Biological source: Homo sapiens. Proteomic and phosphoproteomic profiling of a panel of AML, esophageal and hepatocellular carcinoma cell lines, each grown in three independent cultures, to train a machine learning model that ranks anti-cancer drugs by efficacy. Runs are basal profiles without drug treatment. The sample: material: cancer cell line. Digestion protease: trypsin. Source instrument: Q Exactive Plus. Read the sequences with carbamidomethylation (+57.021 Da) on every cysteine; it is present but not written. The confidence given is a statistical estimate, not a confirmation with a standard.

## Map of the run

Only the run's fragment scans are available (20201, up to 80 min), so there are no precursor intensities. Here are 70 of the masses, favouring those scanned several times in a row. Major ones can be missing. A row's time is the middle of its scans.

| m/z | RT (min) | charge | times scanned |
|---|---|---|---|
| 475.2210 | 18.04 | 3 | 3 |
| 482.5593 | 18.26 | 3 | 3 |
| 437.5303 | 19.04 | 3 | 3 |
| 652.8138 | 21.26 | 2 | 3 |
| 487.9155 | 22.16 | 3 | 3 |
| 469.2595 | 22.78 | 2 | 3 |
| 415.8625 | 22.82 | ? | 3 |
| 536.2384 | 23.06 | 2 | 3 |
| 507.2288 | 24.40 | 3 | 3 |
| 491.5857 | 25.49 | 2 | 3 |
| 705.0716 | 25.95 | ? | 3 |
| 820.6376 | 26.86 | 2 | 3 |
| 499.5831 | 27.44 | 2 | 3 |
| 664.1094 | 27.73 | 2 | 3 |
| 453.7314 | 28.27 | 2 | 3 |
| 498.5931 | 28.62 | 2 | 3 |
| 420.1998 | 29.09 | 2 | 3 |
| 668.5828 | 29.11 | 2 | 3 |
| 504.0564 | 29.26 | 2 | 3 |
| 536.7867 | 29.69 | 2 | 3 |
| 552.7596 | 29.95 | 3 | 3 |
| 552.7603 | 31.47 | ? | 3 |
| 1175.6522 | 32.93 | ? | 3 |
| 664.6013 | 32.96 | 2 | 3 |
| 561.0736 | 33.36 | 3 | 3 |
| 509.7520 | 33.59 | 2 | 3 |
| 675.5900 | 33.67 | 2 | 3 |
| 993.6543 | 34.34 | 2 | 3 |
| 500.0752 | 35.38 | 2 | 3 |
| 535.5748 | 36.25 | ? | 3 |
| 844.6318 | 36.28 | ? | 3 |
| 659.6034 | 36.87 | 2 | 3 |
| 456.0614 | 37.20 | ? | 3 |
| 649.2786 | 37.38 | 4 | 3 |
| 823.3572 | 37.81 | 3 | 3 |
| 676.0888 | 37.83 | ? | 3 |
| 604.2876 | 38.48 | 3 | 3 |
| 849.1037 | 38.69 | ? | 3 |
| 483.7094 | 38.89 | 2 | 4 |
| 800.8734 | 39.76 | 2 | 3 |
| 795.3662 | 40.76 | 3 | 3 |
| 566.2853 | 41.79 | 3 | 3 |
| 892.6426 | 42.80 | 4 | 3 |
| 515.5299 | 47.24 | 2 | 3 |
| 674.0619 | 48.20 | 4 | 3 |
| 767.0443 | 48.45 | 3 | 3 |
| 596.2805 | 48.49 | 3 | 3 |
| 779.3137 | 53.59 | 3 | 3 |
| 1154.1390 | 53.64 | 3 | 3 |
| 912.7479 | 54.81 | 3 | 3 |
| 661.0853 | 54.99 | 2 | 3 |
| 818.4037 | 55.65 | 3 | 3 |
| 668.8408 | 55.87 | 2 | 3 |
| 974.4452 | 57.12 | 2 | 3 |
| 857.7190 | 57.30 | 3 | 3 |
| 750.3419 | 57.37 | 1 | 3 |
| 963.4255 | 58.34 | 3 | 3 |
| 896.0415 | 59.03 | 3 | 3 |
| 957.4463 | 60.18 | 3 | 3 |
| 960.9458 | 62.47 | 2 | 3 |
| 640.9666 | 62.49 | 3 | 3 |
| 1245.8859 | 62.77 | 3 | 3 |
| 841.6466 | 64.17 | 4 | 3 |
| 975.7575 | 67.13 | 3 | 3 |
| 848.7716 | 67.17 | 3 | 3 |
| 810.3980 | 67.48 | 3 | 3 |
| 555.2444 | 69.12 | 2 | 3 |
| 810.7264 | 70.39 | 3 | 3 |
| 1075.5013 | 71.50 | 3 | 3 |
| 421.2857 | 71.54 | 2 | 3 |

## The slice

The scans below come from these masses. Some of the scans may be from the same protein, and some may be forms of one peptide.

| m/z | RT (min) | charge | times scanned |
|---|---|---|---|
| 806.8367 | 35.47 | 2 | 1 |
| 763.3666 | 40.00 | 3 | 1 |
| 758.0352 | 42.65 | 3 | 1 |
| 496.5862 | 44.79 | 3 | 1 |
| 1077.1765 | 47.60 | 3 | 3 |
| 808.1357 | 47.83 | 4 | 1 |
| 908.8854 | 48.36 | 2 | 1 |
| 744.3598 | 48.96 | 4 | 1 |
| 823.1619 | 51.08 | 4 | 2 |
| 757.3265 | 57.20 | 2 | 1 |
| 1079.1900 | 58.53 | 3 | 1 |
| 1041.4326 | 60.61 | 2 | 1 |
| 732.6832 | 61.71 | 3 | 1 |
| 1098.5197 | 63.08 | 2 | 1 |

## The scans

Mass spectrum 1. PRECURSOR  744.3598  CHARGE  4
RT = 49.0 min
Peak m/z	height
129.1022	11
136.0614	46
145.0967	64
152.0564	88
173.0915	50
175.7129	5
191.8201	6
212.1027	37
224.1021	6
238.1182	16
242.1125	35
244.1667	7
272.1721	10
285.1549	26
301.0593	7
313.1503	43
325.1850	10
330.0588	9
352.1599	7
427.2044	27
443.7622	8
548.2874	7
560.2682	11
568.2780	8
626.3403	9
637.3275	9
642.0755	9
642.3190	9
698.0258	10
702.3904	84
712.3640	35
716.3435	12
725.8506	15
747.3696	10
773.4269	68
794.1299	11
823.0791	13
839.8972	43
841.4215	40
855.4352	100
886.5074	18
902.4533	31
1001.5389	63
Peaks accounted for:
y(2) 244.1667
y(7) 702.3904
y(8) 773.4269
y(9) 886.5074
y(9)++ 443.7622
y(10) 1001.5389
y(12)++ 626.3403
y(16)++ 841.4215
y(21)+++ 747.3696
y(23)+++ 823.0791
y(24)+++ 855.4352
b(2) 173.0915
y(1)-H2O 129.1022
b(3)-H3PO4 242.1125
b(4)-H3PO4 313.1503
b(7)-H3PO4 637.3275
a(2) 145.0967
internal PN 212.1027
internal PNL 325.1850
Call: TAS[+79.9663]APNLAETEKETAEHLDLAGASSRPK
Match confidence: 75%
Close rivals: TASAPNLAET[+79.9663]EKETAEHLDLAGASSRPK 10%
Source protein: Liprin-beta-1 (PPFIBP1, Q86W92)

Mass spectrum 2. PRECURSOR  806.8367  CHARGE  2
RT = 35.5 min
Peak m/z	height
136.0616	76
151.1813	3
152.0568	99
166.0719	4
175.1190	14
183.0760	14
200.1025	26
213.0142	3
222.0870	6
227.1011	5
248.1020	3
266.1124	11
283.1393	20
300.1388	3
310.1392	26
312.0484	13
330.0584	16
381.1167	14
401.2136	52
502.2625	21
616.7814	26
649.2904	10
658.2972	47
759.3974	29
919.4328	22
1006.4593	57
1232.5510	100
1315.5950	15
Peaks accounted for:
y(1) 175.1190
y(3) 401.2136
y(4) 502.2625
y(7) 759.3974
y(8) 919.4328
y(9) 1006.4593
y(11) 1232.5510
y(11)++ 616.7814
b(2) 200.1025
b(3) 381.1167
y(12)-H3PO4 1315.5950
y(12)-H3PO4++ 658.2972
b(2)-NH3 183.0760
b(3)-H3PO4 283.1393
internal PE 227.1011
Call: AQT[+79.9663]PESCGSLTPER
Match confidence: 99%
Source protein: Filamin A-interacting protein 1-like (FILIP1L, Q4L180)

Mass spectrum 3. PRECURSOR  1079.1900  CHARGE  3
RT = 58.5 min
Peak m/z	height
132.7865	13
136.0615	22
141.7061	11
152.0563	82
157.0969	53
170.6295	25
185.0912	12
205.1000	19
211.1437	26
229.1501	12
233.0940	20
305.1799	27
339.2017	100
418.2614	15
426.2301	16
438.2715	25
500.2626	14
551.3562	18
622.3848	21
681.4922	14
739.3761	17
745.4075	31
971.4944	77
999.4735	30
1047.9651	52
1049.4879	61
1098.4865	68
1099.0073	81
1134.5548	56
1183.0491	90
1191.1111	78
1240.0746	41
Peaks accounted for:
y(3) 305.1799
y(4) 418.2614
y(7) 745.4075
y(9) 971.4944
y(20)++ 1047.9651
y(21)++ 1098.4865
y(24)++ 1240.0746
b(2) 233.0940
y(21)-H3PO4++ 1049.4879
y(23)-H3PO4++ 1134.5548
y(24)-H3PO4++ 1191.1111
b(7)-H2O 739.3761
a(2) 205.1000
internal SP-CO 157.0969
internal SP 185.0912
internal PI 211.1437
internal PIQ 339.2017
internal SPIQ 426.2301
internal PIQV 438.2715
internal PIQVLA 622.3848
Call: TMSPIQVLAVTGSASSPEQGRS[+79.9663]PEPTEISAK
Match confidence: 45%
Close rivals: TMSPIQVLAVTGSASS[+79.9663]PEQGRSPEPTEISAK 30%; TMSPIQVLAVTGSAS[+79.9663]SPEQGRSPEPTEISAK 10%
Source protein: Filamin A-interacting protein 1-like (FILIP1L, Q4L180)

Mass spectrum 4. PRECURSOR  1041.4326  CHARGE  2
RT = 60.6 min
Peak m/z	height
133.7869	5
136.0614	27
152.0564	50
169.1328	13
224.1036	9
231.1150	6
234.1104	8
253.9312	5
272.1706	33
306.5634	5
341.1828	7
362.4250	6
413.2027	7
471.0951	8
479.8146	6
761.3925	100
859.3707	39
Peaks accounted for:
y(2) 272.1706
y(7) 859.3707
b(4) 341.1828
y(7)-H3PO4 761.3925
b(3)-H2O 224.1036
internal PVSE 413.2027
Call: GSPVSEIGWET[+79.9663]PPPES[+79.9663]PR
Match confidence: 25%
Close rivals: GSPVS[+79.9663]EIGWETPPPES[+79.9663]PR 25%; GS[+79.9663]PVSEIGWETPPPES[+79.9663]PR 10%
Source protein: Beta-1-syntrophin (SNTB1, Q13884), if the peptide is right

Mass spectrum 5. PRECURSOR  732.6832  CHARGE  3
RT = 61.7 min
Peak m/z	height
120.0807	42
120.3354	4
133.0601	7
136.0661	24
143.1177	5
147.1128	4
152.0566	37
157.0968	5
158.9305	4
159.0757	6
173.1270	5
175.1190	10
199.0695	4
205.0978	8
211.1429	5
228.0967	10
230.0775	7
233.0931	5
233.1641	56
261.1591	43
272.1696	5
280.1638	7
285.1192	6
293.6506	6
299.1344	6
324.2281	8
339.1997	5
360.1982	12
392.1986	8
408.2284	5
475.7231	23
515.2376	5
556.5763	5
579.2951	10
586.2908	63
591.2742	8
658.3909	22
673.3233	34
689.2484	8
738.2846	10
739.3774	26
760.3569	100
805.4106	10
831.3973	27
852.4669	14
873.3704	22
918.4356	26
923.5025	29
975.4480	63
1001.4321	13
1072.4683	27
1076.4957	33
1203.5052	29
Peaks accounted for:
y(1) 175.1190
y(3) 360.1982
y(5) 586.2908
y(5)++ 293.6506
y(6) 673.3233
y(7) 760.3569
y(8) 831.3973
y(9) 918.4356
y(10) 975.4480
y(11) 1076.4957
b(2) 233.0931
b(6) 738.2846
b(7)-H3PO4 739.3774
b(8)-H3PO4 852.4669
b(9)-H3PO4 923.5025
a(2) 205.0978
internal TG 159.0757
internal PI 211.1429
internal PIQ 339.1997
Call: TMS[+79.9663]PIQVLAVTGSASSPEQGR
Match confidence: 90%
Close rivals: T[+79.9663]MSPIQVLAVTGSASSPEQGR 5%
Source protein: Filamin A-interacting protein 1-like (FILIP1L, Q4L180)

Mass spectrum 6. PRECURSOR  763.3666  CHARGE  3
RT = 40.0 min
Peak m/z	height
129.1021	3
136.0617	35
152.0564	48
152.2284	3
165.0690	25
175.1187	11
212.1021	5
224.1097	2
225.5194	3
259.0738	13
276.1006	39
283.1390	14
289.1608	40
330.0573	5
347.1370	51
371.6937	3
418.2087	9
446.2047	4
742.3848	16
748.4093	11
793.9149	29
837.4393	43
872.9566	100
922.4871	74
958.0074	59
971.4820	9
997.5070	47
Peaks accounted for:
y(1) 175.1187
y(2) 289.1608
y(6) 742.3848
y(6)++ 371.6937
y(9) 997.5070
y(18)++ 971.4820
b(2) 276.1006
b(3) 347.1370
b(4) 446.2047
y(15)-H3PO4++ 793.9149
y(16)-H3PO4++ 837.4393
y(17)-H3PO4++ 872.9566
y(18)-H3PO4++ 922.4871
y(19)-H3PO4++ 958.0074
b(2)-CH4SO 212.1021
b(2)-NH3 259.0738
b(3)-CH4SO 283.1390
a(4) 418.2087
Call: M[+15.9949]QAVASPVRPAS[+79.9663]PSAPLQDNR
Match confidence: 85%
Source protein: Filamin A-interacting protein 1-like (FILIP1L, Q4L180)

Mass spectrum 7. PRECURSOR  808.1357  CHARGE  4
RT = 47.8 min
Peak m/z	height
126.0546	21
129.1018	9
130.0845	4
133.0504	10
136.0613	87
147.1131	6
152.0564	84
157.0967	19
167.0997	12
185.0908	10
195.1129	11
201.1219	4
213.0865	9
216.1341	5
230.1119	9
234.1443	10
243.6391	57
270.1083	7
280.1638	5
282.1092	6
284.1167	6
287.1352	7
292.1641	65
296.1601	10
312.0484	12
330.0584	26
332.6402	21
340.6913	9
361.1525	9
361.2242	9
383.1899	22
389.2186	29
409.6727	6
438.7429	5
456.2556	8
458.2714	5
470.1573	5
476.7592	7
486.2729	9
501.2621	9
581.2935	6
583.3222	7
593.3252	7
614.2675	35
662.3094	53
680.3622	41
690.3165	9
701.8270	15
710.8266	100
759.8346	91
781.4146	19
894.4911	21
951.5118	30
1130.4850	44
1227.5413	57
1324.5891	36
Peaks accounted for:
y(1) 147.1131
y(2) 234.1443
y(6) 690.3165
y(10) 1130.4850
y(11) 1227.5413
y(11)++ 614.2675
y(12) 1324.5891
b(2) 185.0908
b(4) 383.1899
b(6) 581.2935
b(7) 680.3622
b(8) 781.4146
b(9) 894.4911
b(10) 951.5118
y(1)-H2O 129.1018
y(1)-NH3 130.0845
y(2)-H2O 216.1341
a(2) 157.0967
internal GPD 270.1083
internal PPP 292.1641
internal PPT 296.1601
internal PPPP 389.2186
internal PPPPP 486.2729
internal PPPPPP 583.3222
internal PPTPTV 593.3252
Call: SPPTPTVTLGPDCPPPPPPPPPNNN[+0.9840]NNNNSK
Match confidence: 30%
Close rivals: SPPTPTVTLGPDCPPPPPPPPPN[+0.9840]NNNNNNSK 25%; SPPTPTVTLGPDCPPPPPPPPPNN[+0.9840]NNNNNSK 20%
Source protein: Isoform 4 of Retrotransposon-derived protein PEG10 (PEG10, Q86TG7-4), if the peptide is right

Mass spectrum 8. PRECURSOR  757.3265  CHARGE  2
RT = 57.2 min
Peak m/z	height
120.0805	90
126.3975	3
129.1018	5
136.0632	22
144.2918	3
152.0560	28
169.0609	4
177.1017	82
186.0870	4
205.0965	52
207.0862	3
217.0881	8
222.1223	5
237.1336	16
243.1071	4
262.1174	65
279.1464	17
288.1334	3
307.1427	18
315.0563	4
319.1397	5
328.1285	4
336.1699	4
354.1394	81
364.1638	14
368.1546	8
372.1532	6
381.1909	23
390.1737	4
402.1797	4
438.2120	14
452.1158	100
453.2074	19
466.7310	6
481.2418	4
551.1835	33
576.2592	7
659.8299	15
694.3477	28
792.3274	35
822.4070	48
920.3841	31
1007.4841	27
Peaks accounted for:
y(2) 315.0563
y(3) 452.1158
y(4) 551.1835
y(7) 792.3274
y(9) 920.3841
b(2) 205.0965
b(3) 262.1174
y(3)-H3PO4 354.1394
y(4)-H3PO4 453.2074
y(7)-H3PO4 694.3477
y(9)-H3PO4 822.4070
y(11)-H3PO4 1007.4841
b(6)-H2O 576.2592
a(2) 177.1017
internal GQ 186.0870
internal VH 237.1336
internal GQG 243.1071
internal GFGQ 390.1737
imm F 120.0805
Call: GFGFGQGAGALVHS[+79.9663]E
Match confidence: 99%
Source protein: Cysteine and glycine-rich protein 1 (CSRP1, P21291)

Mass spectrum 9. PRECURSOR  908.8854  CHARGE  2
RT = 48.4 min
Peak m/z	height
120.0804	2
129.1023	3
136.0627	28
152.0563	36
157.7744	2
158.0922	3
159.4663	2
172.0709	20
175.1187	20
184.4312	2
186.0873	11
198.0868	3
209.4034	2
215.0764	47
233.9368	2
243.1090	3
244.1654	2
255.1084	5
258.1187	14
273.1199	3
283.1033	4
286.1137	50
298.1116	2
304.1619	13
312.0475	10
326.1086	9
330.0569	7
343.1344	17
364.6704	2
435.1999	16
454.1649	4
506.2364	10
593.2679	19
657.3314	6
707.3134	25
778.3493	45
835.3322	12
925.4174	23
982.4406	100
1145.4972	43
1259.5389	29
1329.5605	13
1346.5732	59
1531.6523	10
Peaks accounted for:
y(1) 175.1187
y(2) 304.1619
y(3) 435.1999
y(4) 506.2364
y(5) 593.2679
y(6) 707.3134
y(7) 778.3493
y(8) 925.4174
y(9) 982.4406
y(10) 1145.4972
y(11) 1259.5389
y(12) 1346.5732
y(14) 1531.6523
b(2) 215.0764
b(3) 286.1137
b(4) 343.1344
b(8) 835.3322
y(1)-NH3 158.0922
y(12)-NH3 1329.5605
b(4)-NH3 326.1086
b(5)-NH3 454.1649
a(3) 258.1187
internal NA 186.0873
internal NAG 243.1090
internal GQS-H2O 255.1084
internal GQS 273.1199
imm F 120.0804
Call: [+43.0058]-GNAGQSNYGFANSAMER
Match confidence: 75%
Source protein: Fatty acid synthase (FASN, P49327), if the peptide is right

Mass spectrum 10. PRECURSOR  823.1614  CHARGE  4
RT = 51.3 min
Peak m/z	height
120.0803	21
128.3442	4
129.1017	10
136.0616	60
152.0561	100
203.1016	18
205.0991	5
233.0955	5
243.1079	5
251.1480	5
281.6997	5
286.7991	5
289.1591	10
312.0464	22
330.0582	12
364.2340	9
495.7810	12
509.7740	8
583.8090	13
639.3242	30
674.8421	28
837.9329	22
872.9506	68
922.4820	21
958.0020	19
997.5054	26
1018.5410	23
Peaks accounted for:
y(2) 289.1591
y(9) 997.5054
b(2) 251.1480
b(3) 364.2340
b(9) 1018.5410
b(9)++ 509.7740
b(11)++ 639.3242
b(12)++ 674.8421
y(17)-H3PO4++ 872.9506
y(18)-H3PO4++ 922.4820
y(19)-H3PO4++ 958.0020
Call: IHIHLGSPYMQAVASPVRPAS[+79.9663]PSAPLQDNR
Match confidence: 65%
Close rivals: IHIHLGSPYMQAVAS[+79.9663]PVRPASPSAPLQDNR 25%
Source protein: Filamin A-interacting protein 1-like (FILIP1L, Q4L180)

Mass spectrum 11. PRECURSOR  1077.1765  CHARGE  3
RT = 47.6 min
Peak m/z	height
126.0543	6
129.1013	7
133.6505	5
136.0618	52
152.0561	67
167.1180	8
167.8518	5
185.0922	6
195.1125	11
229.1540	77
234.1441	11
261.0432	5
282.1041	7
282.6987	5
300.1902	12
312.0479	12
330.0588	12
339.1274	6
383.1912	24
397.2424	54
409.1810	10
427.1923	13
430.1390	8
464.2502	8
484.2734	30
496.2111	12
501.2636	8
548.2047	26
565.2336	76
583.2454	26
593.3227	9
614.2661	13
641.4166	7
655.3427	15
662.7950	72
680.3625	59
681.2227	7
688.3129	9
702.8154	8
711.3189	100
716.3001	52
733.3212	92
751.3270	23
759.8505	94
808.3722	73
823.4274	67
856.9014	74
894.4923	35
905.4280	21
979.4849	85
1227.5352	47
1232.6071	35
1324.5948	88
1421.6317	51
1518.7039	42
Peaks accounted for:
y(2) 234.1441
y(11) 1227.5352
y(11)++ 614.2661
y(12) 1324.5948
y(12)++ 662.7950
y(13) 1421.6317
y(13)++ 711.3189
y(14) 1518.7039
y(14)++ 759.8505
y(15)++ 808.3722
y(16)++ 856.9014
y(17)++ 905.4280
b(2) 185.0922
b(4) 383.1912
b(7) 680.3625
b(9) 894.4923
y(1)-H2O 129.1013
y(13)-NH3++ 702.8154
y(14)-NH3++ 751.3270
internal PP-CO 167.1180
internal PP 195.1125
internal GPDC 430.1390
Call: SPPTPTVTLGPDCPPPPPPPPPNNNN[+0.9840]NNNSK
Match confidence: 15%
Close rivals: SPPTPTVTLGPDCPPPPPPPPPNNNNNNN[+0.9840]SK 15%; SPPTPTVTLGPDCPPPPPPPPPNNNNN[+0.9840]NNSK 15%; SPPTPTVTLGPDCPPPPPPPPPNNN[+0.9840]NNNNSK 15%
Source protein: Isoform 4 of Retrotransposon-derived protein PEG10 (PEG10, Q86TG7-4), if the peptide is right

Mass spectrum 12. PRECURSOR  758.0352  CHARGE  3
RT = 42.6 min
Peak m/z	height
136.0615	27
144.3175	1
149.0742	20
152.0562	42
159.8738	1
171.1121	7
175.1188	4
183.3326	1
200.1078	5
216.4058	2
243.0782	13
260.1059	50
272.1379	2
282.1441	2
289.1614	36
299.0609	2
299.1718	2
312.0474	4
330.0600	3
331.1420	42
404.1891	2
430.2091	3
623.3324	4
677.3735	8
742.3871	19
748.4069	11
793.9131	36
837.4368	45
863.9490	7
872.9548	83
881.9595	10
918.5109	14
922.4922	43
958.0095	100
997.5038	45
Against scan 6, the neutral mass is about 15.99 Da lighter. Recurring here: that scan's y(1), y(2), y(6) and y(9). Shifted by that mass: scan 6's b(2) to 260.1059, b(3) to 331.1420, b(4) to 430.2091.
Peaks accounted for:
y(1) 175.1188
y(2) 289.1614
y(3) 404.1891
y(6) 742.3871
y(9) 997.5038
b(2) 260.1059
b(3) 331.1420
b(4) 430.2091
y(2)-NH3 272.1379
y(15)-H3PO4++ 793.9131
y(16)-H3PO4++ 837.4368
y(17)-H3PO4++ 872.9548
y(19)-H3PO4++ 958.0095
b(2)-NH3 243.0782
b(9)-H2O 922.4922
internal AV 171.1121
internal QAV 299.1718
Call: MQAVASPVRPAS[+79.9663]PSAPLQDNR
Match confidence: 98%
Source protein: Filamin A-interacting protein 1-like (FILIP1L, Q4L180)

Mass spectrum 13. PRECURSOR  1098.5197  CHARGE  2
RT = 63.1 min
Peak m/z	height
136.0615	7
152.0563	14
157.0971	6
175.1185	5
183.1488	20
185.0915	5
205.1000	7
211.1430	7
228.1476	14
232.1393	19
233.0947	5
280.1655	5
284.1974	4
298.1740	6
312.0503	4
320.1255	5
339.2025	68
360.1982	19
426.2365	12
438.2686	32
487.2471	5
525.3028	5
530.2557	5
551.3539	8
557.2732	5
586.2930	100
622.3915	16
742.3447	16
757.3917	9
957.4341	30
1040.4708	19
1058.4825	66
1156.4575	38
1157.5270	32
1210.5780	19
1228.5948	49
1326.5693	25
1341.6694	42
Same neutral mass as scan 5, at another charge. A modification may sit on another residue here, which would move the fragments between the two sites. The peaks in common include that scan's b(2), y(1), y(3) and y(5).
Peaks accounted for:
y(1) 175.1185
y(2) 232.1393
y(3) 360.1982
y(5) 586.2930
y(11) 1156.4575
y(13) 1326.5693
b(2) 233.0947
b(3) 320.1255
b(5) 530.2557
b(7) 757.3917
y(7)-H3PO4 742.3447
y(10)-H3PO4 957.4341
y(11)-H3PO4 1058.4825
y(13)-H3PO4 1228.5948
y(14)-H3PO4 1341.6694
a(2) 205.1000
internal SP-CO 157.0971
internal PI-CO 183.1488
internal SP 185.0915
internal PI 211.1430
internal SPI-H2O 280.1655
internal VLA 284.1974
internal SPI 298.1740
internal PIQ 339.2025
internal SPIQ 426.2365
internal PIQV 438.2686
internal PIQVL 551.3539
internal PIQVLA 622.3915
Call: TMSPIQVLAVTGSASS[+79.9663]PEQGR
Match confidence: 85%
Close rivals: TMSPIQVLAVTGSAS[+79.9663]SPEQGR 10%
Source protein: Filamin A-interacting protein 1-like (FILIP1L, Q4L180)

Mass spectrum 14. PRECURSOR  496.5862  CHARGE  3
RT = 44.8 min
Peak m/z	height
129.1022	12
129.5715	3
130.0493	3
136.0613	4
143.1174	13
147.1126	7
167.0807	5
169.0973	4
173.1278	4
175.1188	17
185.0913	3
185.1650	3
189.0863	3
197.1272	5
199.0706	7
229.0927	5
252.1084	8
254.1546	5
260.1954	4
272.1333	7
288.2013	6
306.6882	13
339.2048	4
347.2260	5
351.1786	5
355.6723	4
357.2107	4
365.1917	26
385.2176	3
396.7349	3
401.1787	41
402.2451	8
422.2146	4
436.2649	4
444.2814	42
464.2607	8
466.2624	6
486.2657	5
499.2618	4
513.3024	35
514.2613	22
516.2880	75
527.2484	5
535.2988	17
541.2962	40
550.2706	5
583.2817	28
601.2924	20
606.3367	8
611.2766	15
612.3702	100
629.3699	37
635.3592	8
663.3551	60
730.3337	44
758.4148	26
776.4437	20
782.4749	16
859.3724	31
Peaks accounted for:
y(1) 175.1188
y(2) 288.2013
y(3) 402.2451
y(4) 516.2880
y(5) 629.3699
y(6) 758.4148
b(2) 272.1333
b(3) 401.1787
b(4) 514.2613
b(5) 601.2924
b(6) 730.3337
b(7) 859.3724
y(3)-NH3 385.2176
y(4)-NH3 499.2618
b(5)-H2O 583.2817
a(4) 486.2657
Call: RDELSEEINNLR
Match confidence: 99%
Source protein: Isoform 3 of Retrotransposon-derived protein PEG10 (PEG10, Q86TG7-3) (or a close relative)

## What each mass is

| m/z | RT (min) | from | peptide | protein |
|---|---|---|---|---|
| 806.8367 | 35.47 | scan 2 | AQT[+79.9663]PESCGSLTPER | FILIP1L |
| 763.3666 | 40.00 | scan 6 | M[+15.9949]QAVASPVRPAS[+79.9663]PSAPLQDNR | FILIP1L |
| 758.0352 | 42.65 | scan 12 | MQAVASPVRPAS[+79.9663]PSAPLQDNR | FILIP1L |
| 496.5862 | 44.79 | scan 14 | RDELSEEINNLR | PEG10 (or a close relative) |
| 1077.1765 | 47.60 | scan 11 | SPPTPTVTLGPDCPPPPPPPPPNNNN[+0.9840]NNNSK (only a guess) | PEG10, if the peptide is right |
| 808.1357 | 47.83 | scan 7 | SPPTPTVTLGPDCPPPPPPPPPNNN[+0.9840]NNNNSK (only a guess) | PEG10, if the peptide is right |
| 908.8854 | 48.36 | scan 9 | [+43.0058]-GNAGQSNYGFANSAMER (uncertain) | FASN, if the peptide is right |
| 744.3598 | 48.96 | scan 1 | TAS[+79.9663]APNLAETEKETAEHLDLAGASSRPK (site uncertain) | PPFIBP1 |
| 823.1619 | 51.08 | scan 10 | IHIHLGSPYMQAVASPVRPAS[+79.9663]PSAPLQDNR (site uncertain) | FILIP1L |
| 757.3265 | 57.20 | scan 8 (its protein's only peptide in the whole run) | GFGFGQGAGALVHS[+79.9663]E | CSRP1 (rests on one peptide) |
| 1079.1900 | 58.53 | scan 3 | TMSPIQVLAVTGSASSPEQGRS[+79.9663]PEPTEISAK (site uncertain) | FILIP1L |
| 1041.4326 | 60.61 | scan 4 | GSPVSEIGWET[+79.9663]PPPES[+79.9663]PR (only a guess) | SNTB1, if the peptide is right |
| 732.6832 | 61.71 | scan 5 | TMS[+79.9663]PIQVLAVTGSASSPEQGR (site uncertain) | FILIP1L |
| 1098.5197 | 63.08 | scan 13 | TMSPIQVLAVTGSASS[+79.9663]PEQGR (site uncertain) | FILIP1L |

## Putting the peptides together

- Scans 2, 3, 5, 6, 10, 12 and 13: 5 peptides of Filamin A-interacting protein 1-like (FILIP1L, Q4L180). These scans cover residues 984-1028 and 1062-1091 of its 1135 residues.